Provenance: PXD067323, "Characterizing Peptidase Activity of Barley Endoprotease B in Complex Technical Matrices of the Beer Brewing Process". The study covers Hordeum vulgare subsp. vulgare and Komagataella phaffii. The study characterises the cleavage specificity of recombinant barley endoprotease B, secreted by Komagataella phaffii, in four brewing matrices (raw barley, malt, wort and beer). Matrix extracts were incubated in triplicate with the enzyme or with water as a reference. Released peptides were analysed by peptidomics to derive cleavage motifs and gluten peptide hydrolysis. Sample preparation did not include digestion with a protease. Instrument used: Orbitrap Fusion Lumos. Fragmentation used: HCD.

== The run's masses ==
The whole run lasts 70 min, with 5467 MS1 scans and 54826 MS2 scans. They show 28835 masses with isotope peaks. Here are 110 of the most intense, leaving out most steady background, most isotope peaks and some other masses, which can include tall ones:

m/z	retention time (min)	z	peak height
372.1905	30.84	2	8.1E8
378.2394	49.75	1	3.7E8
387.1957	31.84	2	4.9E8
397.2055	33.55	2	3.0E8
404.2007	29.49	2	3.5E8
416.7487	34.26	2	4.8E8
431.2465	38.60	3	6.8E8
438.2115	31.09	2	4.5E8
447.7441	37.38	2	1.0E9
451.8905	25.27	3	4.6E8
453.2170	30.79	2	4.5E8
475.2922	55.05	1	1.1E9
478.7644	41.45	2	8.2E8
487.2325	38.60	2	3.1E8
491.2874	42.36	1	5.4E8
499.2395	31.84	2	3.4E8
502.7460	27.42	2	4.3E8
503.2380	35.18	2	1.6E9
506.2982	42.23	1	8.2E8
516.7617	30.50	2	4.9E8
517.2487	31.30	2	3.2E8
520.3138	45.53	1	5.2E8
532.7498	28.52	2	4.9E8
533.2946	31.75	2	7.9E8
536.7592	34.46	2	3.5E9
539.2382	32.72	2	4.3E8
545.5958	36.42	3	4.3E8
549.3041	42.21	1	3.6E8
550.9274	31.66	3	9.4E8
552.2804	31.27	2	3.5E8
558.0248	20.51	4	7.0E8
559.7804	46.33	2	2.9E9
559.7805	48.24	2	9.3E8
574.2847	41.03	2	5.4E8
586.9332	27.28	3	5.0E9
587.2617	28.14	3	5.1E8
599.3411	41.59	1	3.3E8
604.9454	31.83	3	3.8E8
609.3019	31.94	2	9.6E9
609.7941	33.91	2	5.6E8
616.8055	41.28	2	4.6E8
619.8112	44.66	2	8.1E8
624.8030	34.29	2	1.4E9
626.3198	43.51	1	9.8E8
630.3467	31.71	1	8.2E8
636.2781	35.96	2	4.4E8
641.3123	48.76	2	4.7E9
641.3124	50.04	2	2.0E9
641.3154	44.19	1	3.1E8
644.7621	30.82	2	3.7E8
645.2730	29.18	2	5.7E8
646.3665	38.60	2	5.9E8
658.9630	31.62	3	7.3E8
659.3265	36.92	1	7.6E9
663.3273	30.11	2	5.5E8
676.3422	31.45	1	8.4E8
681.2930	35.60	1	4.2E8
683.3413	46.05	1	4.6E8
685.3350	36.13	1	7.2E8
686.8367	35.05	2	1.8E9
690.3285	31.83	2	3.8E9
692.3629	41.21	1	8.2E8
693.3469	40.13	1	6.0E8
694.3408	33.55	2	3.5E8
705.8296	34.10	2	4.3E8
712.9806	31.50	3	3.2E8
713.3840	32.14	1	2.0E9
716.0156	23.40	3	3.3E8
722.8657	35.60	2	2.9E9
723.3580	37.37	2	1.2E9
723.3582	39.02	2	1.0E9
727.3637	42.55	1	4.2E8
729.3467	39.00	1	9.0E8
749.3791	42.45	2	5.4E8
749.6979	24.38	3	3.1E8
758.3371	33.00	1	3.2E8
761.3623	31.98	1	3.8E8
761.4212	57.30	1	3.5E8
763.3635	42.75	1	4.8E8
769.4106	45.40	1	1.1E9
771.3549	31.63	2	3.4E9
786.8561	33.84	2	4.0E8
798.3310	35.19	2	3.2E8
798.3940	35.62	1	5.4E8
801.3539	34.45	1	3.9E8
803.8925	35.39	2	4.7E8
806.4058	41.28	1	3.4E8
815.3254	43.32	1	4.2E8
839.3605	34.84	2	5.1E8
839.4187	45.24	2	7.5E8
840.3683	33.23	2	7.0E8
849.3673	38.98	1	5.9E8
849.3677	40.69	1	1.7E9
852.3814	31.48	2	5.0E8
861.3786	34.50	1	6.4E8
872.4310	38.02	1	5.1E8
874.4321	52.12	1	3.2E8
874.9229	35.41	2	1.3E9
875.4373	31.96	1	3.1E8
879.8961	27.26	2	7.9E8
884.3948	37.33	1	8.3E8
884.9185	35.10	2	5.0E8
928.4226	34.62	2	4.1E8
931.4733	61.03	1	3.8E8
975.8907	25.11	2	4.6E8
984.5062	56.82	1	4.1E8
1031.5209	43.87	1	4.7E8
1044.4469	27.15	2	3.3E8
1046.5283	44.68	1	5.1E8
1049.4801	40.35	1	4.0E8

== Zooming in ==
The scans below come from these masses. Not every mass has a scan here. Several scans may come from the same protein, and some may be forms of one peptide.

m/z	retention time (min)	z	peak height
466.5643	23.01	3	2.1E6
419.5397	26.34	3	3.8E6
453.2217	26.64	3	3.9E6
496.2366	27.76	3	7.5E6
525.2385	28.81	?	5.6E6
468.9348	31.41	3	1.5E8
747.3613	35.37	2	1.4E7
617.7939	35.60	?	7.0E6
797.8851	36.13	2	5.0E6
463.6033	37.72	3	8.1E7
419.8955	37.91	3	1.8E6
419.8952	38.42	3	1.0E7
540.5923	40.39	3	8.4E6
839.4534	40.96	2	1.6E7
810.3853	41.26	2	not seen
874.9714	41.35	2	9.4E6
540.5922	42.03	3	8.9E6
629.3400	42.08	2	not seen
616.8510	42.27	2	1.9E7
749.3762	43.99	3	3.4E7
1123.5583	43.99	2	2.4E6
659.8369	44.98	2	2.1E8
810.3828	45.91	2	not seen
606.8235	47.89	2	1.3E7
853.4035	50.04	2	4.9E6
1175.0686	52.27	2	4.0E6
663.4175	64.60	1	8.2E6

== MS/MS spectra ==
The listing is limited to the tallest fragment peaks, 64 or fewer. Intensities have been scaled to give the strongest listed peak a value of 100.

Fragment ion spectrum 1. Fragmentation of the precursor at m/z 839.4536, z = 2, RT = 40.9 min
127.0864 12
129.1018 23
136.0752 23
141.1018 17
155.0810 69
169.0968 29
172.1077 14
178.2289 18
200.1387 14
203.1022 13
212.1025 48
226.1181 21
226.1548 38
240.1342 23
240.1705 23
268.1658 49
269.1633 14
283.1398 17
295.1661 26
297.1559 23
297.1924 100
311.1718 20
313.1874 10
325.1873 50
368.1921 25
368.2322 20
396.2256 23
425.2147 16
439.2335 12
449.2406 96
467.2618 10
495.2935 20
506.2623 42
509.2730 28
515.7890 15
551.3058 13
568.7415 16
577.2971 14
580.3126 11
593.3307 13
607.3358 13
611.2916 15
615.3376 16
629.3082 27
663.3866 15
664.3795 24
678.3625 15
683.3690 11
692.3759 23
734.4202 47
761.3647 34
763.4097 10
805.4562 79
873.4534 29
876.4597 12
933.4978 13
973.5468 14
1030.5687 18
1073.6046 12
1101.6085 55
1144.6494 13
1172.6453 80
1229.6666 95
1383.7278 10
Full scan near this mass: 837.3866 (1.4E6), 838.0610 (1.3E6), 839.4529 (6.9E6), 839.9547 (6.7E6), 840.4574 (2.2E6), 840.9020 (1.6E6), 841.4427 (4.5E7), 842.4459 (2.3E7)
Identified fragments: y2 295.1661 | y4 449.2406 | y5 506.2623 | y6 577.2971 | y10 873.4534 | b2 169.0968 | b3 297.1924 | b5 495.2935 | b7 663.3866 | b8 734.4202 | b9 805.4562 | b11 973.5468 | b12 1030.5687 | b12^2+ 515.7890 | b13 1101.6085 | b13^2+ 551.3058 | b14 1172.6453 | b15 1229.6666 | b15^2+ 615.3376 | b17 1383.7278 | b17^2+ 692.3759 | b17-18^2+ 683.3690 | a2 141.1018 | a14 1144.6494 | internal GP-28 127.0864 | internal GP 155.0810 | internal GPG 212.1025 | internal PAG 226.1181 | internal PK 226.1548 | internal PAA 240.1342 | internal PGL 268.1658 | internal AGPG 283.1398 | internal APAG 297.1559 | internal PAAA 311.1718 | internal GPGL 325.1873 | internal PAGAA 368.1921 | internal PAGAAG 425.2147 | internal PTPAAA 509.2730 | imm Y 136.0752
Matches:
* APKPTPAAAPAGAAGPGLY - 99%
From: Predicted protein (LOC123448379, F2CUF1, Hordeum vulgare)

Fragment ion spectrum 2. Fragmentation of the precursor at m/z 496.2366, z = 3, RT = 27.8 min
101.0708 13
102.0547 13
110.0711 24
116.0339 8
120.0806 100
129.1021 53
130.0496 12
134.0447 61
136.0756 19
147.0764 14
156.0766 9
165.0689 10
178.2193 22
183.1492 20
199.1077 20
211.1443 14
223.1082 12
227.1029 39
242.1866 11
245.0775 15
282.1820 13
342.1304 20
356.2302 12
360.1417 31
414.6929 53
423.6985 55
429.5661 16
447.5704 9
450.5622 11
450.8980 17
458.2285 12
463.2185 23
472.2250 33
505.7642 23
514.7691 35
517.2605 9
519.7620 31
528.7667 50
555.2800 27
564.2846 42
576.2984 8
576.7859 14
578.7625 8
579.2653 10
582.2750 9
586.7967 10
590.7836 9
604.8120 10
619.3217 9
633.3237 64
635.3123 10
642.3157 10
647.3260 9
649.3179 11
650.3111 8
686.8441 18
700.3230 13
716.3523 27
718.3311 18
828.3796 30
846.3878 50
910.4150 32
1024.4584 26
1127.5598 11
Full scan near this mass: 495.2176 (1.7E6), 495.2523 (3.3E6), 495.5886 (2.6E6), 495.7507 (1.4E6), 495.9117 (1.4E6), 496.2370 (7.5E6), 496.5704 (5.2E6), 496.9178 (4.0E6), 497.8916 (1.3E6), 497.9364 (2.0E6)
Identified fragments: y1 134.0447 | y3 360.1417 | b7 718.3311 | b8 846.3878 | b8^2+ 423.6985 | b9^2+ 472.2250 | b10^2+ 528.7667 | b11 1127.5598 | b11^2+ 564.2846 | y1-18 116.0339 | y2-18 245.0775 | y3-18 342.1304 | b7-18 700.3230 | b8-18 828.3796 | b8-18^2+ 414.6929 | b9-18^2+ 463.2185 | b10-18^2+ 519.7620 | b11-18^2+ 555.2800 | a1 102.0547 | internal PL-28 183.1492 | internal PE-28 199.1077 | internal PL 211.1443 | internal PE 227.1029 | internal PLA 282.1820 | imm Q 101.0708 | imm H 110.0711
Matches:
* ETAAHAHQPLAPED - 90%
From: Predicted protein (HvTIP3;1, D2KZ45, Hordeum vulgare)

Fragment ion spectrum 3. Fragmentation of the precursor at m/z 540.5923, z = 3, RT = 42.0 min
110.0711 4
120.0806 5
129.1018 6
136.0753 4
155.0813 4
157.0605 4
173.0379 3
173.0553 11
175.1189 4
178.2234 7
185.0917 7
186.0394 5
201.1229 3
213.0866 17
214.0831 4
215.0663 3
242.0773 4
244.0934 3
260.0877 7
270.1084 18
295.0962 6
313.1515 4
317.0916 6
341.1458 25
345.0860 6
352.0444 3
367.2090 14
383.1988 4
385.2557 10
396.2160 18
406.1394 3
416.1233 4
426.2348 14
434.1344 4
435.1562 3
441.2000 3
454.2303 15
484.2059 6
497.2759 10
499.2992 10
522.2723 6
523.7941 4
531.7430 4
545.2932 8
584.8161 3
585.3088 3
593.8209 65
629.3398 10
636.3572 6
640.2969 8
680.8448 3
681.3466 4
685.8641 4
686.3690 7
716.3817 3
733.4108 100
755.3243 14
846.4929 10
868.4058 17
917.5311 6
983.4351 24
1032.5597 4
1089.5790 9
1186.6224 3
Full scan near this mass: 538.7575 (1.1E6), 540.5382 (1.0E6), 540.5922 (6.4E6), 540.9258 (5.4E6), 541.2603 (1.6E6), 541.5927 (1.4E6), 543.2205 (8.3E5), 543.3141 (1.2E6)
Identified fragments: y1 175.1189 | y3 385.2557 | y4 499.2992 | y5 636.3572 | y6 733.4108 | y6^2+ 367.2090 | y7 846.4929 | y8 917.5311 | y9 1032.5597 | y10 1089.5790 | y10^2+ 545.2932 | y11 1186.6224 | y11^2+ 593.8209 | y12^2+ 629.3398 | b4 434.1344 | y6-17 716.3817 | y11-18^2+ 584.8161 | y11-17^2+ 585.3088 | b3-18 345.0860 | b4-18 416.1233 | a4 406.1394 | internal PG 155.0813 | internal GD 173.0553 | internal GDA 244.0934 | internal PGD 270.1084 | internal APGD 341.1458 | internal PGDAL 454.2303 | imm H 110.0711
Matches:
* DSC(+57.02)APGDALPHNPLR - 99%
From: Bifunctional inhibitor/plant lipid transfer protein/seed storage helical domain-containing protein (LOC123442681, A0A8I6X2P7, Hordeum vulgare)

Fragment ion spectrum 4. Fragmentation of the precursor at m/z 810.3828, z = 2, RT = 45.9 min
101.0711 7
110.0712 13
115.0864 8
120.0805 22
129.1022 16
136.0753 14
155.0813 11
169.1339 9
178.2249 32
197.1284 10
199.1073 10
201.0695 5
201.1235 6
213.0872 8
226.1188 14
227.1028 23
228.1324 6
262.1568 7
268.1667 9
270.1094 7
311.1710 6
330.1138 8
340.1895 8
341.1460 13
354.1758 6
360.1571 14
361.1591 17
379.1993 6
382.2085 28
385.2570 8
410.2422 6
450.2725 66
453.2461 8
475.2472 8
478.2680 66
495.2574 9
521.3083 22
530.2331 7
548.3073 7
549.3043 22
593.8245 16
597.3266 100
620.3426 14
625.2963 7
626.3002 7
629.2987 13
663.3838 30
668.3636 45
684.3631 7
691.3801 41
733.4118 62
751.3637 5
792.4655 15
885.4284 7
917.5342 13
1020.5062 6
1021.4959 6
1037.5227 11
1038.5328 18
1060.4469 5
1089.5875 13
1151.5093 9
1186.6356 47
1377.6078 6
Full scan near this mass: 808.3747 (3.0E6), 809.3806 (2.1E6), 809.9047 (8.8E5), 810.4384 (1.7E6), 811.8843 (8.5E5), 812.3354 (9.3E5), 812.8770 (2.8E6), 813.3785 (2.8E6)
The same neutral mass as scan 3, in a different charge state, but 4 min later. Recurring here: scan 3's y3, y6, y8, y10, y11 and y11^2+.
Identified fragments: y3 385.2570 | y6 733.4118 | y8 917.5342 | y10 1089.5875 | y11 1186.6356 | y11^2+ 593.8245 | imm H 110.0712
Matches:
* DSC(+57.02)APGDALPHNPLR - 90%
From: Bifunctional inhibitor/plant lipid transfer protein/seed storage helical domain-containing protein (LOC123442681, A0A8I6X2P7, Hordeum vulgare)

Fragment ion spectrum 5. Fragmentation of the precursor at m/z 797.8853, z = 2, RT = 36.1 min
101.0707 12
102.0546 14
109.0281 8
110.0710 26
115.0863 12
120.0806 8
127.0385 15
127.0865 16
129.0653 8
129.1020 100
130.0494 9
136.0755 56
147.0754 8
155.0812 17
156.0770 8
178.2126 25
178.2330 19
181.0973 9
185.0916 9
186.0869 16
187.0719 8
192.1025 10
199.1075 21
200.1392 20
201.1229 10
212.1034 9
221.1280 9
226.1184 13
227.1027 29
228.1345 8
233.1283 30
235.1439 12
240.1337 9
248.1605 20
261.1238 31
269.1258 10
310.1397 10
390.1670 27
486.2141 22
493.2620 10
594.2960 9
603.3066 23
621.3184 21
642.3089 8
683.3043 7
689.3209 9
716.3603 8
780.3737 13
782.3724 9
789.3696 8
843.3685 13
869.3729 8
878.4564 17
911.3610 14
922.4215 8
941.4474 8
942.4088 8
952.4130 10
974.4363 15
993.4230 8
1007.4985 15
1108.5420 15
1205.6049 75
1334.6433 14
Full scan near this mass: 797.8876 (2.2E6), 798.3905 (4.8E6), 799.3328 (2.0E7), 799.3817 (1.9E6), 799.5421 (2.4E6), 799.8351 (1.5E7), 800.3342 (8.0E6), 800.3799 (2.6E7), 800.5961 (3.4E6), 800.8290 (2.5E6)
Identified fragments: y2 248.1605 | y5 493.2620 | y7 621.3184 | y10 878.4564 | y11 1007.4985 | y12 1108.5420 | y13 1205.6049 | y13^2+ 603.3066 | y14 1334.6433 | y15^2+ 716.3603 | b2 261.1238 | b3 390.1670 | b9 974.4363 | y1-18 102.0546 | y13-18^2+ 594.2960 | a2 233.1283 | precursor-17^2+ 789.3696 | imm Y 136.0755
Matches:
* YPEPTEGSIGASSAKT - 99%
From: Uncharacterized protein (A0A8I6WML8, Hordeum vulgare)

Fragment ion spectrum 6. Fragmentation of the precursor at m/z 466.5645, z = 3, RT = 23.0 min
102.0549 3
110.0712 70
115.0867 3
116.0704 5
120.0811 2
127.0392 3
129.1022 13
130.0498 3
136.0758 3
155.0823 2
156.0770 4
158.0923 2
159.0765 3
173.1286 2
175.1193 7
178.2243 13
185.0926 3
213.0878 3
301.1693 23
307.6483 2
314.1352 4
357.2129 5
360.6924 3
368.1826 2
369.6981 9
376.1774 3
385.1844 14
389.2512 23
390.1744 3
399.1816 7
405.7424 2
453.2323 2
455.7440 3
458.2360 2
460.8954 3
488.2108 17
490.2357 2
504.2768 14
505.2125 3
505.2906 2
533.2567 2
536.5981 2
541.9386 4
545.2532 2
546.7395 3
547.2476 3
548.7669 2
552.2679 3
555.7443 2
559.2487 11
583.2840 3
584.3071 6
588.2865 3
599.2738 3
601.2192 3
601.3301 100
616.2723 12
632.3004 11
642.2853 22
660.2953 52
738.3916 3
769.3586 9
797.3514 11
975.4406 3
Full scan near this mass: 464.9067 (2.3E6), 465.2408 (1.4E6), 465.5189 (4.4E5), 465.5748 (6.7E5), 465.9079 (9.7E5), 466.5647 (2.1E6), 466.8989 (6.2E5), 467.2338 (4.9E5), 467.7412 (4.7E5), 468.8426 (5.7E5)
Identified fragments: y1 175.1193 | y3 389.2512 | y4 504.2768 | y5 601.3301 | y5^2+ 301.1693 | y6 738.3916 | y6^2+ 369.6981 | y8^2+ 455.7440 | b4 488.2108 | b5 559.2487 | b6 660.2953 | b7 797.3514 | b7^2+ 399.1816 | b10^2+ 555.7443 | y1-17 158.0923 | y5-17 584.3071 | y6-18^2+ 360.6924 | b6-18 642.2853 | b7-18^2+ 390.1744 | b10-18^2+ 546.7395 | a6 632.3004 | a7 769.3586 | internal PD-28 185.0926 | internal PD 213.0878 | internal PDT 314.1352 | imm E 102.0549 | imm H 110.0712
Matches:
* RSEDATHPDTIR - 99%
From: Predicted protein (HvTIP3;1, D2KZ45, Hordeum vulgare)

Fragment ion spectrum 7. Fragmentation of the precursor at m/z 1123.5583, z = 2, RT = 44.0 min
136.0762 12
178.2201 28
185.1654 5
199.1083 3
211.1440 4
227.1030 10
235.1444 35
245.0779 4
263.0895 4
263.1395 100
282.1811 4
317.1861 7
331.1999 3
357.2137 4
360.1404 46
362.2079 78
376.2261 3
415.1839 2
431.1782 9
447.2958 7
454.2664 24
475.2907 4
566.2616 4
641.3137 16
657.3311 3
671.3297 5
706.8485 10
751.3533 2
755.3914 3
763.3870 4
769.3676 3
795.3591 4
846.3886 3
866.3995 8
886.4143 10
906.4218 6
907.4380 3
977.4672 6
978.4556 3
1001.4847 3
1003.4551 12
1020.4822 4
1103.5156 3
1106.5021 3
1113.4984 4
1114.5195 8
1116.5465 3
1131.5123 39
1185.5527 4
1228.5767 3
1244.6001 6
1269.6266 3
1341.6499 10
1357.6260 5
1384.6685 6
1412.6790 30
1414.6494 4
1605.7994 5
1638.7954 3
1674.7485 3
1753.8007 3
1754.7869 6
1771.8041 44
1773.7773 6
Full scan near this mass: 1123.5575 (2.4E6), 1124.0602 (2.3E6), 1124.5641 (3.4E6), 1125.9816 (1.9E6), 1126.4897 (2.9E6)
Identified fragments: y2 263.0895 | y3 360.1404 | y4 431.1782 | y6 641.3137 | y7 769.3676 | y8 906.4218 | y9 977.4672 | y10 1114.5195 | y11 1185.5527 | y13 1357.6260 | y16 1674.7485 | y17 1771.8041 | y17^2+ 886.4143 | b2 263.1395 | b3 362.2079 | b4 475.2907 | b12 1269.6266 | b15 1605.7994 | y2-18 245.0779 | y7-18 751.3533 | y17-18 1753.8007 | y17-17 1754.7869 | a2 235.1444 | a4 447.2958 | internal PE-28 199.1083 | internal IP 211.1440 | internal PE 227.1030 | internal PLA 282.1811 | internal PSTE 415.1839 | imm Y 136.0762
Matches:
* YVVIPSTETAAHAHQPLAPED - 99%
From: Predicted protein (HvTIP3;1, D2KZ45, Hordeum vulgare)

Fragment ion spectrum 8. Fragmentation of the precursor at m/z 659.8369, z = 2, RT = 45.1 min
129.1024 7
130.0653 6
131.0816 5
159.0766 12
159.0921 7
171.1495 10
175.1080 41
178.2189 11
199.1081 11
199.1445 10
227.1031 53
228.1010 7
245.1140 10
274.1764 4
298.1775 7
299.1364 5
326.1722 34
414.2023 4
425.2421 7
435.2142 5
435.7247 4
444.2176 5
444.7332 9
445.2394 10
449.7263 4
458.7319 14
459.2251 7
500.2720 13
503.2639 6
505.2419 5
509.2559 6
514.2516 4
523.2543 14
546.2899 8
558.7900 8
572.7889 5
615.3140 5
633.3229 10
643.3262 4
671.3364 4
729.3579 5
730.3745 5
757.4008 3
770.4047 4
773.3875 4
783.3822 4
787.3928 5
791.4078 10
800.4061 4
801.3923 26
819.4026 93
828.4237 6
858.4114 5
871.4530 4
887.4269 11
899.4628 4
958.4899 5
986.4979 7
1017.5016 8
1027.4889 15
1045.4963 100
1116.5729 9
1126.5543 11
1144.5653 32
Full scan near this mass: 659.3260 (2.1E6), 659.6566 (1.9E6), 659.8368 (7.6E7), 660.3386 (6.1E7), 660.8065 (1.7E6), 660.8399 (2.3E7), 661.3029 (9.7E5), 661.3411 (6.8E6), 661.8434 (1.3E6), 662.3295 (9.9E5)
Identified fragments: y2 175.1080 | y3 274.1764 | y5 500.2720 | y7 773.3875 | b2 159.0766 | b5 445.2394 | b6 546.2899 | b7 633.3229 | b8 819.4026 | b9^2+ 458.7319 | b10 1045.4963 | b10^2+ 523.2543 | b11 1144.5653 | b11^2+ 572.7889 | b3-18 228.1010 | b4-18 299.1364 | b7-18 615.3140 | b8-18 801.3923 | b9-18^2+ 449.7263 | b10-18 1027.4889 | b10-18^2+ 514.2516 | b11-18 1126.5543 | a2 131.0816 | a8 791.4078 | a10 1017.5016 | a11 1116.5729 | internal VV-28 171.1495 | internal PE-28 199.1081 | internal VV 199.1445 | internal PE 227.1031 | internal PEV 326.1722 | internal PEVV 425.2421 | internal KTSW 503.2639 | imm W 159.0921
Matches:
* ASSAKTSWPEVVG - 99%
From: Uncharacterized protein (A0A8I6WML8, Hordeum vulgare)

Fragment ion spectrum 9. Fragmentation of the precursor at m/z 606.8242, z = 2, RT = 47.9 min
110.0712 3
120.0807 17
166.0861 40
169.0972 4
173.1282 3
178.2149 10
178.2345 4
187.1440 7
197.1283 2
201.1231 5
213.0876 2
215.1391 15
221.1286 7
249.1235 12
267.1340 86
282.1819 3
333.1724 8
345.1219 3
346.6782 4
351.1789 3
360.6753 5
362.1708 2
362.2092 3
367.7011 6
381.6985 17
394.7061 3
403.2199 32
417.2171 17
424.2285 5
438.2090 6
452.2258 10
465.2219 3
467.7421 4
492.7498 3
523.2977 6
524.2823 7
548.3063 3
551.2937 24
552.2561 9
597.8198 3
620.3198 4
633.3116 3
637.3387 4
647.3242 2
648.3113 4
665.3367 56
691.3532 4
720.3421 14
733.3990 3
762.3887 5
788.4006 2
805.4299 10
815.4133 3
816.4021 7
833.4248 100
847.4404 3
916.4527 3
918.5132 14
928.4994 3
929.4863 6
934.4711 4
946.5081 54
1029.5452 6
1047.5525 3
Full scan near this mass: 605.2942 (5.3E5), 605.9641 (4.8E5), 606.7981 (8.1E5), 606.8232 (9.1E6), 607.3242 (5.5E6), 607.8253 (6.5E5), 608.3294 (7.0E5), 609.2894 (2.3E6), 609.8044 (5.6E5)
Identified fragments: y1 166.0861 | y2 267.1340 | y5 548.3063 | b2 201.1231 | b5 452.2258 | b6 551.2937 | b7 665.3367 | b7^2+ 333.1724 | b8 762.3887 | b8^2+ 381.6985 | b9 833.4248 | b9^2+ 417.2171 | b10 946.5081 | b11 1047.5525 | b11^2+ 524.2823 | y2-18 249.1235 | y3-18 362.2092 | b7-18 647.3242 | b7-17 648.3113 | b9-18 815.4133 | b9-17 816.4021 | b10-18 928.4994 | b10-17 929.4863 | b11-18 1029.5452 | a2 173.1282 | a5 424.2285 | a6 523.2977 | a7 637.3387 | a9 805.4299 | a10 918.5132 | precursor-18^2+ 597.8198 | internal PA 169.0972 | internal IT-28 187.1440 | internal IT-18 197.1283 | internal IT 215.1391 | internal PAI 282.1819 | internal HVN 351.1789 | imm H 110.0712 | imm F 120.0807
Matches:
* ISGGHVNPAITF - 98%
From: Predicted protein (HvTIP3;1, D2KZ45, Hordeum vulgare)

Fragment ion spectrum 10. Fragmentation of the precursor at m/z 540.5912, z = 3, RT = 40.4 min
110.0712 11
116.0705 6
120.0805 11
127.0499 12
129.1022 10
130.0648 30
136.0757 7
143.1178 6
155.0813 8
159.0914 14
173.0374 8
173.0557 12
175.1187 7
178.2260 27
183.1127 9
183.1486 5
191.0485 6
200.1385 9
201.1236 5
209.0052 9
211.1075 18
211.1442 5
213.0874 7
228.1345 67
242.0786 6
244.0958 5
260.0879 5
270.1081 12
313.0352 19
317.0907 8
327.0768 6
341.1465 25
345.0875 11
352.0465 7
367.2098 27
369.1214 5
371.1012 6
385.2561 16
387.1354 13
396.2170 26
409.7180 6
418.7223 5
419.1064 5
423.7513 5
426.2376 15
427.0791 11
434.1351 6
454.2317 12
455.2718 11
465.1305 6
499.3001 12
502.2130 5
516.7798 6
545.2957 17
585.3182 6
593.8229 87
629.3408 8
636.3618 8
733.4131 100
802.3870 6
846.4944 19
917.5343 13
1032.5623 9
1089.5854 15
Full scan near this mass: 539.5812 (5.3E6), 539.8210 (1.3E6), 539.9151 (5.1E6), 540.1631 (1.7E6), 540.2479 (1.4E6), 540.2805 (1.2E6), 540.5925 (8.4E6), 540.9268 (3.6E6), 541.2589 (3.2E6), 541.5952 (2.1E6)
The same neutral mass as scan 4, in a different charge state, but 6 min earlier. The peaks in common include that scan's y3, y6, y8, y10 and y11^2+.
Identified fragments: y1 175.1187 | y3 385.2561 | y4 499.3001 | y5 636.3618 | y6 733.4131 | y6^2+ 367.2098 | y7 846.4944 | y7^2+ 423.7513 | y8 917.5343 | y9 1032.5623 | y9^2+ 516.7798 | y10 1089.5854 | y10^2+ 545.2957 | y11^2+ 593.8229 | y12^2+ 629.3408 | b4 434.1351 | b3-18 345.0875 | internal PG 155.0813 | internal GD 173.0557 | internal LP-28 183.1486 | internal LP 211.1442 | internal GDA 244.0958 | internal PGD 270.1081 | internal APGD 341.1465 | internal PGDAL 454.2317 | imm H 110.0712
Matches:
* DSC(+57.02)APGDALPHNPLR - 99%
From: Bifunctional inhibitor/plant lipid transfer protein/seed storage helical domain-containing protein (LOC123442681, A0A8I6X2P7, Hordeum vulgare)

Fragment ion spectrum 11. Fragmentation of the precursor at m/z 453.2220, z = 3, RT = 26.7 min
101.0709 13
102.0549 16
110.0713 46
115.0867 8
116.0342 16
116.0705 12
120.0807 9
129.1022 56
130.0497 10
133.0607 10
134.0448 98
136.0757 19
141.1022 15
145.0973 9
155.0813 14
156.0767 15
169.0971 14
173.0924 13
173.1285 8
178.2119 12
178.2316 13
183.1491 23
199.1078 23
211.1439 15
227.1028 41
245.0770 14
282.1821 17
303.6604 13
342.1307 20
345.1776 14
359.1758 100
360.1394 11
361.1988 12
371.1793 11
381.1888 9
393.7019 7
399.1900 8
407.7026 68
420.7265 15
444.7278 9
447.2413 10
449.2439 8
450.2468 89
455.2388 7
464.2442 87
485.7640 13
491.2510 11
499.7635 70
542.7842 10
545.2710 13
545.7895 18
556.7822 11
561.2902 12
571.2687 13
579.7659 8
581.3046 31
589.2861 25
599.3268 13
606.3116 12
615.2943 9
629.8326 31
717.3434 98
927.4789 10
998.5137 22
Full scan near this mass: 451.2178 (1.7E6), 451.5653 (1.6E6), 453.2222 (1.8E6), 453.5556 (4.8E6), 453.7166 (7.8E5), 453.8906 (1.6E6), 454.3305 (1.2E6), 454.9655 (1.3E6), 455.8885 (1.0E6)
Compared with scan 2, this peptide measures about 129.04 Da lighter. Recurring here: that scan's y1 and y3. Shifted by that mass, divided by the ion's charge: that scan's b7 to 589.2861 (b6 here), b8 to 717.3434 (b7 here), b8^2+ to 359.1758 (b7^2+ here), b9^2+ to 407.7026 (b8^2+ here), b10^2+ to 464.2442 (b9^2+ here).
Identified fragments: y1 134.0448 | y3 360.1394 | b2 173.0924 | b4 381.1888 | b6 589.2861 | b7 717.3434 | b7^2+ 359.1758 | b8^2+ 407.7026 | b9 927.4789 | b9^2+ 464.2442 | b10 998.5137 | b10^2+ 499.7635 | y1-18 116.0342 | y2-18 245.0770 | y3-18 342.1307 | b2-18 155.0813 | b6-18 571.2687 | b8-17^2+ 399.1900 | b9-18^2+ 455.2388 | b10-17^2+ 491.2510 | a2 145.0973 | a6 561.2902 | internal AP-28 141.1022 | internal AP 169.0971 | internal PL-28 183.1491 | internal PE-28 199.1078 | internal PL 211.1439 | internal PE 227.1028 | internal PLA 282.1821 | imm Q 101.0709 | imm E 102.0549 | imm H 110.0713
Matches:
* TAAHAHQPLAPED - 99%
From: Predicted protein (HvTIP3;1, D2KZ45, Hordeum vulgare)

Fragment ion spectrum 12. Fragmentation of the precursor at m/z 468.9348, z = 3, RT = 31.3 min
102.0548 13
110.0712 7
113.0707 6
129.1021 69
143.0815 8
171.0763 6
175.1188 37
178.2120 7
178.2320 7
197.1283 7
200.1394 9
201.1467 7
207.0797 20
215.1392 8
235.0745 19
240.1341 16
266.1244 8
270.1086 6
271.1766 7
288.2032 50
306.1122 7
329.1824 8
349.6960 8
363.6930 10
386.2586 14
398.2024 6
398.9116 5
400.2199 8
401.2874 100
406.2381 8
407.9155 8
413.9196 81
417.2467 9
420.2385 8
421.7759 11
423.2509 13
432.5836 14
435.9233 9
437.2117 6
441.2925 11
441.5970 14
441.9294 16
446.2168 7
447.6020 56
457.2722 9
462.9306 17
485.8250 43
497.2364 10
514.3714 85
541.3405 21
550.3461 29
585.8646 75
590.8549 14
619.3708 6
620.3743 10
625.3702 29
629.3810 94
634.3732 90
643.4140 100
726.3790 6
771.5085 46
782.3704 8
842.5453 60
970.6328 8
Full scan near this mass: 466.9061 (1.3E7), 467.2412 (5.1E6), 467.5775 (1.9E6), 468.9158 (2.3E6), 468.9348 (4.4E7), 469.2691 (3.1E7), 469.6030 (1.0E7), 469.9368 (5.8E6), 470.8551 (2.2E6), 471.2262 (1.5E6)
Identified fragments: y1 175.1188 | y2 288.2032 | y3 401.2874 | y3^2+ 201.1467 | y4 514.3714 | y5 643.4140 | y6 771.5085 | y6^2+ 386.2586 | y7 842.5453 | y7^2+ 421.7759 | y8 970.6328 | y8^2+ 485.8250 | y9^2+ 550.3461 | y10^2+ 585.8646 | y11^2+ 629.3810 | b2 235.0745 | b3 306.1122 | b8^2+ 446.2168 | y2-17 271.1766 | y9-18^2+ 541.3405 | y11-18^2+ 620.3743 | b2-64 171.0763 | b8-18^2+ 437.2117 | a2 207.0797 | precursor-64^3+ 447.6020 | precursor-18^3+ 462.9306 | internal KA 200.1394 | internal AEK 329.1824 | internal AEKA 400.2199 | imm E 102.0548
Matches:
* M(+15.99)SAEKAKEIILR - 99%
From: Uncharacterized protein (A0A8I6WML8, Hordeum vulgare)

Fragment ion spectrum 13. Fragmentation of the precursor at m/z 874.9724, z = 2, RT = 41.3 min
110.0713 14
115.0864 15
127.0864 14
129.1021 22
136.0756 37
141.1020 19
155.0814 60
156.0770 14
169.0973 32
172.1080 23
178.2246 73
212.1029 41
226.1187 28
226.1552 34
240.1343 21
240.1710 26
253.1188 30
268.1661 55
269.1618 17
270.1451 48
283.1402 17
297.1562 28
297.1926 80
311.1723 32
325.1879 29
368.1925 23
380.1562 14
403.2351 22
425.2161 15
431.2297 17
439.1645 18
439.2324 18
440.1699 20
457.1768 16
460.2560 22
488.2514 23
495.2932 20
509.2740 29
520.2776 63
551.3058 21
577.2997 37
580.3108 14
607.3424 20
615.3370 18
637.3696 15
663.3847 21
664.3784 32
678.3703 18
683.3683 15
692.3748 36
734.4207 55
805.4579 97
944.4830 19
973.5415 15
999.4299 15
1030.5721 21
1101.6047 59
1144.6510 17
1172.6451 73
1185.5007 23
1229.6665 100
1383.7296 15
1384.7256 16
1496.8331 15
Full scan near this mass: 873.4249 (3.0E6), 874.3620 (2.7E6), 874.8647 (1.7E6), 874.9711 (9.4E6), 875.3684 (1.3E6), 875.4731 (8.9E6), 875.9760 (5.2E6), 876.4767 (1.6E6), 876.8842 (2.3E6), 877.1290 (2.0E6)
Against scan 1, this peptide measures about 71.04 Da heavier. The peaks in common include scan 1's b12, b13, b13^2+, b14, b15, b15^2+, b17 and b17^2+. Shifted by that mass: scan 1's y4 to 520.2776 (y5 here), y5 to 577.2997 (y6 here), y10 to 944.4830 (y11 here).
Identified fragments: y2 253.1188 | y5 520.2776 | y6 577.2997 | y11 944.4830 | b2 169.0973 | b3 297.1926 | b5 495.2932 | b7 663.3847 | b8 734.4207 | b9 805.4579 | b11 973.5415 | b12 1030.5721 | b13 1101.6047 | b13^2+ 551.3058 | b14 1172.6451 | b15 1229.6665 | b15^2+ 615.3370 | b17 1383.7296 | b17^2+ 692.3748 | b18 1496.8331 | b17-18^2+ 683.3683 | a2 141.1020 | a14 1144.6510 | internal GP-28 127.0864 | internal GP 155.0814 | internal GPG 212.1029 | internal PAG 226.1187 | internal PK 226.1552 | internal PAA 240.1343 | internal PGL 268.1661 | internal TPA 270.1451 | internal AGPG 283.1402 | internal APAG 297.1562 | internal PAAA 311.1723 | internal GPGL 325.1879 | internal PAGAA 368.1925 | internal PAGAAG 425.2161 | internal PGLY 431.2297 | internal PTPAAA 509.2740 | imm Y 136.0756 | b17 isotope 1384.7256
Matches:
* APKPTPAAAPAGAAGPGLYA - 99%
From: Predicted protein (LOC123448379, F2CUF1, Hordeum vulgare)

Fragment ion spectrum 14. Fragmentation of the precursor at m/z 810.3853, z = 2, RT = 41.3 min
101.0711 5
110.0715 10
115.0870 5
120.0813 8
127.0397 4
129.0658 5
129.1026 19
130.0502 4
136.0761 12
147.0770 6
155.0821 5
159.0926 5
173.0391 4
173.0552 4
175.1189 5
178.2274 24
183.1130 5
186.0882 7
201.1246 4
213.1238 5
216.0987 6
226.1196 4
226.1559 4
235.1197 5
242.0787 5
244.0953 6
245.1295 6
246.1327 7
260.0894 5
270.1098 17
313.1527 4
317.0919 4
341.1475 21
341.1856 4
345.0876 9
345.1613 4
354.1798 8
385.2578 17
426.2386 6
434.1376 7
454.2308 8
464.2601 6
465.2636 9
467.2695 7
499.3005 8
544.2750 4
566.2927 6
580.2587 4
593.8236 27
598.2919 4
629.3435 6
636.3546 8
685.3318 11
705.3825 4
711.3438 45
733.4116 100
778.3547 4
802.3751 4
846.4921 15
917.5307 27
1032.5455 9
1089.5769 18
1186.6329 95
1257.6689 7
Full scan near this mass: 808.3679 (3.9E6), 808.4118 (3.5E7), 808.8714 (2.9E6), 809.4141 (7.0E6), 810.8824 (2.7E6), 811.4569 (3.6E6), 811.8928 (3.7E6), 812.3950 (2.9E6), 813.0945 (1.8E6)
The same neutral mass as scan 3, at another charge. Recurring here: scan 3's y6, y7, y8, y9, y10, y11, y11^2+ and y12^2+.
Identified fragments: y1 175.1189 | y3 385.2578 | y4 499.3005 | y5 636.3546 | y6 733.4116 | y7 846.4921 | y8 917.5307 | y9 1032.5455 | y10 1089.5769 | y11 1186.6329 | y11^2+ 593.8236 | y12 1257.6689 | y12^2+ 629.3435 | b4 434.1376 | b3-18 345.0876 | internal PG 155.0821 | internal GD 173.0552 | internal APG 226.1196 | internal PH 235.1197 | internal PGD 270.1098 | internal APGD 341.1475 | internal PGDAL 454.2308 | imm H 110.0715
Matches:
* DSC(+57.02)APGDALPHNPLR - 99%
From: Bifunctional inhibitor/plant lipid transfer protein/seed storage helical domain-containing protein (LOC123442681, A0A8I6X2P7, Hordeum vulgare)

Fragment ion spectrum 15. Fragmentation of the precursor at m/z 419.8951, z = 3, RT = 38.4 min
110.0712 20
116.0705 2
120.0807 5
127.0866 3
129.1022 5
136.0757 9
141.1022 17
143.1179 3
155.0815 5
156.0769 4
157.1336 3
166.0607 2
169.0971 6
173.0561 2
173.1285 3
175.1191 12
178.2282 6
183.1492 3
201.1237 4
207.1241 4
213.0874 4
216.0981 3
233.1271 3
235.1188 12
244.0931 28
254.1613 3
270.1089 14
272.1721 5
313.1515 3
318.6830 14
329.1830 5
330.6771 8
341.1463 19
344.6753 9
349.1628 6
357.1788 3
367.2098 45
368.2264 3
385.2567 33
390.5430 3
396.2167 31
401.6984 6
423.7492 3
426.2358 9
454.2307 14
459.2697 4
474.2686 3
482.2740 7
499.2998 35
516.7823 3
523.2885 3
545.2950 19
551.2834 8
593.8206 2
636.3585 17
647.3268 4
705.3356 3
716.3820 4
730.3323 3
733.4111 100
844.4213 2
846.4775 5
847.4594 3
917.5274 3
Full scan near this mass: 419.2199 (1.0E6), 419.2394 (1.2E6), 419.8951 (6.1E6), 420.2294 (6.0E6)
Against scan 4, the neutral mass is about 362.09 Da lighter. The peaks in common include scan 4's y3, y6, y8 and y11^2+.
Identified fragments: y1 175.1191 | y3 385.2567 | y4 499.2998 | y5 636.3585 | y5^2+ 318.6830 | y6 733.4111 | y6^2+ 367.2098 | y7^2+ 423.7492 | y8 917.5274 | y8^2+ 459.2697 | y9^2+ 516.7823 | y10^2+ 545.2950 | y11^2+ 593.8206 | y11^3+ 396.2167 | b2 169.0971 | b4 341.1463 | y3-17 368.2264 | y4-17 482.2740 | y6-17 716.3820 | a2 141.1022 | a4 313.1515 | internal PG-28 127.0866 | internal PG 155.0815 | internal GD 173.0561 | internal PH-28 207.1241 | internal PH 235.1188 | internal GDA 244.0931 | internal PGD 270.1089 | internal PHN 349.1628 | internal GDAL 357.1788 | internal PGDAL 454.2307 | internal PGDALP 551.2834 | imm H 110.0712
Matches:
* APGDALPHNPLR - 99%
From: Bifunctional inhibitor/plant lipid transfer protein/seed storage helical domain-containing protein (LOC123442681, A0A8I6X2P7, Hordeum vulgare)

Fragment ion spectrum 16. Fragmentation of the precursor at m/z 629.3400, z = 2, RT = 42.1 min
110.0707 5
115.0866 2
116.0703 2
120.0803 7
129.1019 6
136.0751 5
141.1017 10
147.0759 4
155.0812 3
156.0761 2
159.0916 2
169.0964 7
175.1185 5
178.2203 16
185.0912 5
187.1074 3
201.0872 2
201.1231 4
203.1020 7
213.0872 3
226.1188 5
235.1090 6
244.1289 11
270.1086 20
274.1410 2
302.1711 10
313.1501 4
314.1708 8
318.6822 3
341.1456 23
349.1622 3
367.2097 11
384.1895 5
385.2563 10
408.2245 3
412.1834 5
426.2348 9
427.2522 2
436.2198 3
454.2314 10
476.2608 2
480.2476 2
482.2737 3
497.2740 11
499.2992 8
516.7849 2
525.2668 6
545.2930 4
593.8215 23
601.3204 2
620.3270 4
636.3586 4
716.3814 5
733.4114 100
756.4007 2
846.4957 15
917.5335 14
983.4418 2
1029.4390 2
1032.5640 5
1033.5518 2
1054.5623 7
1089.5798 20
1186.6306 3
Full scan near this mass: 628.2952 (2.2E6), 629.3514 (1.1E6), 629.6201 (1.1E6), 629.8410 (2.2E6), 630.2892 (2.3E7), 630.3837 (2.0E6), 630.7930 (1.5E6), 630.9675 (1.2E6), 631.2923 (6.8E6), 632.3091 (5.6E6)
The same neutral mass as scan 15, in a different charge state, but 4 min later. Recurring here: scan 15's y4, y5, y6, y6^2+, y8, y9^2+, y10^2+ and y11^2+.
Identified fragments: y1 175.1185 | y3 385.2563 | y4 499.2992 | y5 636.3586 | y6 733.4114 | y6^2+ 367.2097 | y7 846.4957 | y8 917.5335 | y9 1032.5640 | y9^2+ 516.7849 | y10 1089.5798 | y10^2+ 545.2930 | y11 1186.6306 | y11^2+ 593.8215 | b2 169.0964 | b3 226.1188 | b4 341.1456 | b5 412.1834 | b6 525.2668 | y4-17 482.2737 | y6-17 716.3814 | a2 141.1017 | a4 313.1501 | a5 384.1895 | a6 497.2740 | internal PG 155.0812 | internal PGD 270.1086 | internal PHN 349.1622 | internal PGDAL 454.2314 | imm H 110.0707
Matches:
* APGDALPHNPLR - 99%
From: Bifunctional inhibitor/plant lipid transfer protein/seed storage helical domain-containing protein (LOC123442681, A0A8I6X2P7, Hordeum vulgare)

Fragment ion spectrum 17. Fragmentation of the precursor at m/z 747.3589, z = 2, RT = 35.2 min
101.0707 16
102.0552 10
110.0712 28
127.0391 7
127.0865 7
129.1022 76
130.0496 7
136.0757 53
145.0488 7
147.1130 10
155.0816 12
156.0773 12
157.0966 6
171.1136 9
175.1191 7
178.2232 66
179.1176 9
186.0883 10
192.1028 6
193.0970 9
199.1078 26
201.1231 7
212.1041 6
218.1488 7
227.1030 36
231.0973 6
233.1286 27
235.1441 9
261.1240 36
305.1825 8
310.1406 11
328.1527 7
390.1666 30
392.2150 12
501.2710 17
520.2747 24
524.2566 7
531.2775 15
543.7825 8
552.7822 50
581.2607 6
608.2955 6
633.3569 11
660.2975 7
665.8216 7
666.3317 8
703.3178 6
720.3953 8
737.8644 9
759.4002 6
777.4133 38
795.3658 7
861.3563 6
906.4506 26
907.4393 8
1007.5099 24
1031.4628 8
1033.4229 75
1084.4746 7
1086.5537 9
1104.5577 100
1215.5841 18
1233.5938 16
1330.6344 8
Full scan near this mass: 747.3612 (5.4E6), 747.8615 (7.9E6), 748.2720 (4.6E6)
Compared with scan 5, the neutral mass is about 101.05 Da lighter. Shared peaks include scan 5's b2 and b3. Moved by the same mass: that scan's y2 to 147.1130 (y1 here), y5 to 392.2150 (y4 here), y7 to 520.2747 (y6 here), y10 to 777.4133 (y9 here), y11 to 906.4506 (y10 here).
Identified fragments: y1 147.1130 | y2 218.1488 | y3 305.1825 | y4 392.2150 | y6 520.2747 | y7 633.3569 | y8 720.3953 | y9 777.4133 | y10 906.4506 | y11 1007.5099 | y12 1104.5577 | y12^2+ 552.7822 | y13 1233.5938 | y14 1330.6344 | y14^2+ 665.8216 | b2 261.1240 | b3 390.1666 | b8 861.3563 | b10 1031.4628 | y1-18 129.1022 | y2-17 201.1231 | y9-18 759.4002 | y12-18 1086.5537 | y12-18^2+ 543.7825 | y13-18 1215.5841 | y13-18^2+ 608.2955 | a2 233.1286 | internal IG 171.1136 | internal PT 199.1078 | internal PE 227.1030 | internal TE 231.0973 | internal EPT-18 310.1406 | internal EPT 328.1527 | imm E 102.0552 | imm Y 136.0757
Matches:
* YPEPTEGSIGASSAK - 99%
From: Uncharacterized protein (A0A8I6WML8, Hordeum vulgare)

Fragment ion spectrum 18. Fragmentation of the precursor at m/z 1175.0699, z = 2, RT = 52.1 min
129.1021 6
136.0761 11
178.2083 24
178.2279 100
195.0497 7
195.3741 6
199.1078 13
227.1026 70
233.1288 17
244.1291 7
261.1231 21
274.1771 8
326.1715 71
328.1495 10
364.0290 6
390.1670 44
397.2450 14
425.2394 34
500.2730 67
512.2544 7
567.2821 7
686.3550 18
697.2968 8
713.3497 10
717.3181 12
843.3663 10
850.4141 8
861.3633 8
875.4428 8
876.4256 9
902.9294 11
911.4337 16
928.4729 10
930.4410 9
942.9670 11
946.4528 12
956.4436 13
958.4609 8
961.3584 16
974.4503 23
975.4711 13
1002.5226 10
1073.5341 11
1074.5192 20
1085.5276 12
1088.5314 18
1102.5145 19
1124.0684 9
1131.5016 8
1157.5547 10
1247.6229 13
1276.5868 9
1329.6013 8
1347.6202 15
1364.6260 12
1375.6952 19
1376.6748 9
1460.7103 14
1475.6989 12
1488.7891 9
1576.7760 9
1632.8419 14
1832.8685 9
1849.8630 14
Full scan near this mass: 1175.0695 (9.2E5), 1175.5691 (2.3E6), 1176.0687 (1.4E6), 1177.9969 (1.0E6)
Compared with scan 5, the neutral mass is about 754.37 Da heavier. Recurring here: scan 5's b2, b3 and b9. Moved by the same mass: scan 5's y2 to 1002.5226 (y9 here), y5 to 1247.6229 (y12 here), y7 to 1375.6952 (y14 here), y10 to 1632.8419 (y17 here).
Identified fragments: y3 274.1771 | y5 500.2730 | y6 686.3550 | y9 1002.5226 | y12 1247.6229 | y14 1375.6952 | y15 1488.7891 | y17 1632.8419 | b2 261.1231 | b3 390.1670 | b6 717.3181 | b8 861.3633 | b9 974.4503 | b11 1102.5145 | b13 1276.5868 | b14 1347.6202 | b15 1475.6989 | b16 1576.7760 | b18 1849.8630 | b8-18 843.3663 | b9-18 956.4436 | b14-18 1329.6013 | b18-17 1832.8685 | a2 233.1288 | a9 946.4528 | a11 1074.5192 | internal PEV 326.1715 | internal EPT 328.1495 | internal PEVV 425.2394 | internal WPEV 512.2544 | imm Y 136.0761
Matches:
* YPEPTEGSIGASSAKTSWPEVVG - 98%
From: Uncharacterized protein (A0A8I6WML8, Hordeum vulgare)

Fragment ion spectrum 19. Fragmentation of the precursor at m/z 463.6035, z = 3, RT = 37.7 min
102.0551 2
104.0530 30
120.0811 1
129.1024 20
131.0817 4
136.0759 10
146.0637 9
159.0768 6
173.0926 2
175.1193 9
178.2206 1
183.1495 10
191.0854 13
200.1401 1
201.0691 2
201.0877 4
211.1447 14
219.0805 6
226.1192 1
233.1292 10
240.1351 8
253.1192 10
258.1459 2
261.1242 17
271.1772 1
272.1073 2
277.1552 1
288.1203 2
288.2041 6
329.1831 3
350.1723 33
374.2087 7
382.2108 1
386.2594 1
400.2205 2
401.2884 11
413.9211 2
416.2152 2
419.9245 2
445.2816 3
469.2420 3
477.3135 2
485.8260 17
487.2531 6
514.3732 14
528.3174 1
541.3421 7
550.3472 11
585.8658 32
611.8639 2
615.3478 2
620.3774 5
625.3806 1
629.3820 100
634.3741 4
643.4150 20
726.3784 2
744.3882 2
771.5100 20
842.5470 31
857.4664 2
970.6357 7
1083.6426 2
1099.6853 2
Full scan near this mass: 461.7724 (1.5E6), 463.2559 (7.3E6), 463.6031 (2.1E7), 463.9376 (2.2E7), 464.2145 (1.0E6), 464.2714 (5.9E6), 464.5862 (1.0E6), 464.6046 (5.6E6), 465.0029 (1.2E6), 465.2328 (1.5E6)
Compared with scan 12, the neutral mass is about 15.99 Da lighter. Recurring here: that scan's y6, y6^2+, y7, y8, y8^2+, y9^2+, y10^2+ and y11^2+. Shifted by that mass: that scan's b2 to 219.0805.
Identified fragments: y1 175.1193 | y2 288.2041 | y3 401.2884 | y4 514.3732 | y5 643.4150 | y6 771.5100 | y6^2+ 386.2594 | y7 842.5470 | y8 970.6357 | y8^2+ 485.8260 | y9 1099.6853 | y9^2+ 550.3472 | y10^2+ 585.8658 | y11^2+ 629.3820 | y11^3+ 419.9245 | b2 219.0805 | y2-17 271.1772 | y8-17^2+ 477.3135 | y9-18^2+ 541.3421 | y11-18^2+ 620.3774 | b2-18 201.0691 | b3-18 272.1073 | a2 191.0854 | internal SA-28 131.0817 | internal SA 159.0768 | internal AE-28 173.0926 | internal KA 200.1401 | internal AE 201.0877 | internal EK-18 240.1351 | internal EK 258.1459 | internal SAE 288.1203 | internal AEK 329.1831 | internal AEKA 400.2205 | internal SAEK 416.2152 | imm E 102.0551 | imm M 104.0530
Matches:
* MSAEKAKEIILR - 99%
From: Uncharacterized protein (A0A8I6WML8, Hordeum vulgare)

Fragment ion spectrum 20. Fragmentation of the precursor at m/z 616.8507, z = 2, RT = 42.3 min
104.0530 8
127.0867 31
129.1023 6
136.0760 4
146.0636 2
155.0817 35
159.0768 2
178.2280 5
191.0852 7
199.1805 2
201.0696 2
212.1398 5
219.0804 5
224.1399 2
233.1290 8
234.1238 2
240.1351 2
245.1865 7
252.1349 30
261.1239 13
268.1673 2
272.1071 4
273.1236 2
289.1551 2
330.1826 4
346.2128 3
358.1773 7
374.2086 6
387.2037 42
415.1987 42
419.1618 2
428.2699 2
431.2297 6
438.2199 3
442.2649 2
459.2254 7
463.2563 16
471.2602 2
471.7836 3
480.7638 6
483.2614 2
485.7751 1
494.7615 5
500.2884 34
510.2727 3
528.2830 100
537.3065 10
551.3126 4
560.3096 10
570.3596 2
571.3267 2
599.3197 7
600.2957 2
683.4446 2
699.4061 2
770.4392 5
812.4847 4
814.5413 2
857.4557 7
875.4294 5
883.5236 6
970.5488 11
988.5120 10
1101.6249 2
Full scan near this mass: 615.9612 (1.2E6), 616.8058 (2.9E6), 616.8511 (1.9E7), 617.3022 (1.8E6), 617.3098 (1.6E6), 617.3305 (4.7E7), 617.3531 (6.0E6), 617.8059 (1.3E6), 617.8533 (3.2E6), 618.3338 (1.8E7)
Compared with scan 19, the neutral mass is about 156.10 Da lighter. The peaks in common include scan 19's b2. Shifted by that mass: that scan's y3 to 245.1865 (y2 here), y8 to 814.5413 (y7 here).
Identified fragments: y2 245.1865 | y7 814.5413 | b2 219.0804 | b4 419.1618 | b8 875.4294 | b8^2+ 438.2199 | b9 988.5120 | b9^2+ 494.7615 | b2-18 201.0696 | b3-18 272.1071 | a2 191.0852 | imm M 104.0530
Matches:
* MSAEKAKEIIL - 75%
* anything else - 25%
From: Uncharacterized protein (A0A8I6WML8, Hordeum vulgare), if the peptide is right

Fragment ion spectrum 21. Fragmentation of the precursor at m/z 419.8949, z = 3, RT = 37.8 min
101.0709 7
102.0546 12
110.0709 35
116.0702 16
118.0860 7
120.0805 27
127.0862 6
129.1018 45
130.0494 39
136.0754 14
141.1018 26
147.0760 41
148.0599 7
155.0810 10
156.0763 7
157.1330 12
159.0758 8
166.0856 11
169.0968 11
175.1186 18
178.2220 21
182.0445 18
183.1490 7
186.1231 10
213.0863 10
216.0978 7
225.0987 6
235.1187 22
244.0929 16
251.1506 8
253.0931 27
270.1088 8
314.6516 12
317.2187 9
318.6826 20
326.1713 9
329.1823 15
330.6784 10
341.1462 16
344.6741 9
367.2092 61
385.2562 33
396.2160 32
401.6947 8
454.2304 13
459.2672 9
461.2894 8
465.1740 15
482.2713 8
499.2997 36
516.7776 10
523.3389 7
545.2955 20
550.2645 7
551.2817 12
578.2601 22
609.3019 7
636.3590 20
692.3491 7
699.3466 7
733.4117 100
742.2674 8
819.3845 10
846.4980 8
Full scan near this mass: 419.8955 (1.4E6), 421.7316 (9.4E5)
Same precursor as scan 15. The peaks in common include that scan's y4, y5, y5^2+, y6, y6^2+, y8^2+, y10^2+ and y11^3+.
Identified fragments: y1 175.1186 | y3 385.2562 | y4 499.2997 | y5 636.3590 | y5^2+ 318.6826 | y6 733.4117 | y6^2+ 367.2092 | y7 846.4980 | y8^2+ 459.2672 | y10^2+ 545.2955 | y11^3+ 396.2160 | b2 169.0968 | b4 341.1462 | y4-17 482.2713 | a2 141.1018 | internal GDA 244.0929 | internal PGD 270.1088 | internal PGDAL 454.2304 | internal PGDALP 551.2817 | imm H 110.0709
Matches:
* APGDALPHNPLR - 99%
From: Bifunctional inhibitor/plant lipid transfer protein/seed storage helical domain-containing protein (LOC123442681, A0A8I6X2P7, Hordeum vulgare)

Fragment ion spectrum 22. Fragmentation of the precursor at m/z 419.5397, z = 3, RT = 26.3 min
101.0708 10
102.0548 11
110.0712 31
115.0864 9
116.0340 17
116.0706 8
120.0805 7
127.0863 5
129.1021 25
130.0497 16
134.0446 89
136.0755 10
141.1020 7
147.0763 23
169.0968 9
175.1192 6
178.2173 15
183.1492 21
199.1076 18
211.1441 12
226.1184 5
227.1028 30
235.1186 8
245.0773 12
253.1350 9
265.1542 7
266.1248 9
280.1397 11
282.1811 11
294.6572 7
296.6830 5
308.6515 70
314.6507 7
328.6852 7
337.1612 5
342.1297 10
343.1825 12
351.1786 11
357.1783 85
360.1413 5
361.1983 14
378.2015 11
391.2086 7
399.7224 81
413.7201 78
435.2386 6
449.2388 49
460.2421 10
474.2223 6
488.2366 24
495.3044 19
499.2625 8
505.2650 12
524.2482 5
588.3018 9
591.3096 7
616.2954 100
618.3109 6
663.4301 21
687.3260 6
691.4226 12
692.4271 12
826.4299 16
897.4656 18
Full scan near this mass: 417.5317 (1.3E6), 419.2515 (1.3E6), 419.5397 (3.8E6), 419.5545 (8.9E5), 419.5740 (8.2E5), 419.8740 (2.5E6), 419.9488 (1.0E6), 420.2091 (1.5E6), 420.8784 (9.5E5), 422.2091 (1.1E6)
Relative to scan 11, the neutral mass is about 101.05 Da lighter. Recurring here: scan 11's y1 and y3. Moved by the same mass, divided by the ion's charge: that scan's b4 to 280.1397 (b3 here), b6 to 488.2366 (b5 here), b7 to 616.2954 (b6 here), b7^2+ to 308.6515 (b6^2+ here), b8^2+ to 357.1783 (b7^2+ here).
Identified fragments: y1 134.0446 | y3 360.1413 | b3 280.1397 | b4 351.1786 | b5 488.2366 | b6 616.2954 | b6^2+ 308.6515 | b7^2+ 357.1783 | b8 826.4299 | b8^2+ 413.7201 | b9 897.4656 | b9^2+ 449.2388 | y1-18 116.0340 | y2-18 245.0773 | y3-18 342.1297 | a2 115.0864 | a5 460.2421 | a6 588.3018 | internal AP-28 141.1020 | internal AP 169.0968 | internal PL-28 183.1492 | internal PE-28 199.1076 | internal PL 211.1441 | internal QP 226.1184 | internal PE 227.1028 | internal HQ 266.1248 | internal PLA 282.1811 | internal AHQ 337.1612 | internal HAHQ 474.2223 | imm Q 101.0708 | imm E 102.0548 | imm H 110.0712
Matches:
* AAHAHQPLAPED - 98%
From: Predicted protein (HvTIP3;1, D2KZ45, Hordeum vulgare)

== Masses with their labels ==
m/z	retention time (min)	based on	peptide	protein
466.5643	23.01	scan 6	RSEDATHPDTIR	HvTIP3;1
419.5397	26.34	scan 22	AAHAHQPLAPED	HvTIP3;1
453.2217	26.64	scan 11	TAAHAHQPLAPED	HvTIP3;1
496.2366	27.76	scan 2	ETAAHAHQPLAPED	HvTIP3;1
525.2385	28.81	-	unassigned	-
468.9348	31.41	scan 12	M(+15.99)SAEKAKEIILR	Uncharacterized protein (A0A8I6WML8)
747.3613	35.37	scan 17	YPEPTEGSIGASSAK	Uncharacterized protein (A0A8I6WML8)
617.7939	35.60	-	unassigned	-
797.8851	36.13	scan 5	YPEPTEGSIGASSAKT	Uncharacterized protein (A0A8I6WML8)
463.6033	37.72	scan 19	MSAEKAKEIILR	Uncharacterized protein (A0A8I6WML8)
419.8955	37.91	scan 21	APGDALPHNPLR	Bifunctional inhibitor/plant lipid transfer protein/seed storage helical domain-containing protein (A0A8I6X2P7)
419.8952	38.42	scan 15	APGDALPHNPLR	Bifunctional inhibitor/plant lipid transfer protein/seed storage helical domain-containing protein (A0A8I6X2P7)
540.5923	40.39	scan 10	DSC(+57.02)APGDALPHNPLR	Bifunctional inhibitor/plant lipid transfer protein/seed storage helical domain-containing protein (A0A8I6X2P7)
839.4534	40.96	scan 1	APKPTPAAAPAGAAGPGLY	Predicted protein (F2CUF1)
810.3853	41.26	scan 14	DSC(+57.02)APGDALPHNPLR	Bifunctional inhibitor/plant lipid transfer protein/seed storage helical domain-containing protein (A0A8I6X2P7)
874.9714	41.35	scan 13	APKPTPAAAPAGAAGPGLYA	Predicted protein (F2CUF1)
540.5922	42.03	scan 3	DSC(+57.02)APGDALPHNPLR	Bifunctional inhibitor/plant lipid transfer protein/seed storage helical domain-containing protein (A0A8I6X2P7)
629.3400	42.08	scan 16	APGDALPHNPLR	Bifunctional inhibitor/plant lipid transfer protein/seed storage helical domain-containing protein (A0A8I6X2P7)
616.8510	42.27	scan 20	MSAEKAKEIIL (uncertain)	Uncharacterized protein (A0A8I6WML8), if the peptide is right
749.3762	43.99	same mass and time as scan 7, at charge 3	YVVIPSTETAAHAHQPLAPED	HvTIP3;1
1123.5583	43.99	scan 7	YVVIPSTETAAHAHQPLAPED	HvTIP3;1
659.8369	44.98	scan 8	ASSAKTSWPEVVG	Uncharacterized protein (A0A8I6WML8)
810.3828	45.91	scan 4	DSC(+57.02)APGDALPHNPLR	Bifunctional inhibitor/plant lipid transfer protein/seed storage helical domain-containing protein (A0A8I6X2P7)
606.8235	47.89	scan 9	ISGGHVNPAITF	HvTIP3;1
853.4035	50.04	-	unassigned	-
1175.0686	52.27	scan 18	YPEPTEGSIGASSAKTSWPEVVG	Uncharacterized protein (A0A8I6WML8)
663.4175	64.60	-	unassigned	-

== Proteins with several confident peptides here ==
- Scans 1 and 13: 2 peptides of Predicted protein (LOC123448379, F2CUF1, Hordeum vulgare). These scans cover residues 3-22 of its 290 residues.
- Scans 2, 6, 7, 9, 11 and 22: 6 peptides of Predicted protein (HvTIP3;1, D2KZ45, Hordeum vulgare). These scans cover residues 17-28, 85-96 and 242-262 of its 263 residues.
- Scans 3, 4, 10, 14, 15, 16 and 21: 2 peptides of Bifunctional inhibitor/plant lipid transfer protein/seed storage helical domain-containing protein (LOC123442681, A0A8I6X2P7, Hordeum vulgare). These scans cover residues 27-41 of its 149 residues.
- Scans 5, 8, 12, 17, 18 and 19: 5 peptides of Uncharacterized protein (A0A8I6WML8, Hordeum vulgare). These scans cover residues 11-45 of its 83 residues. Scan 20 may belong here too.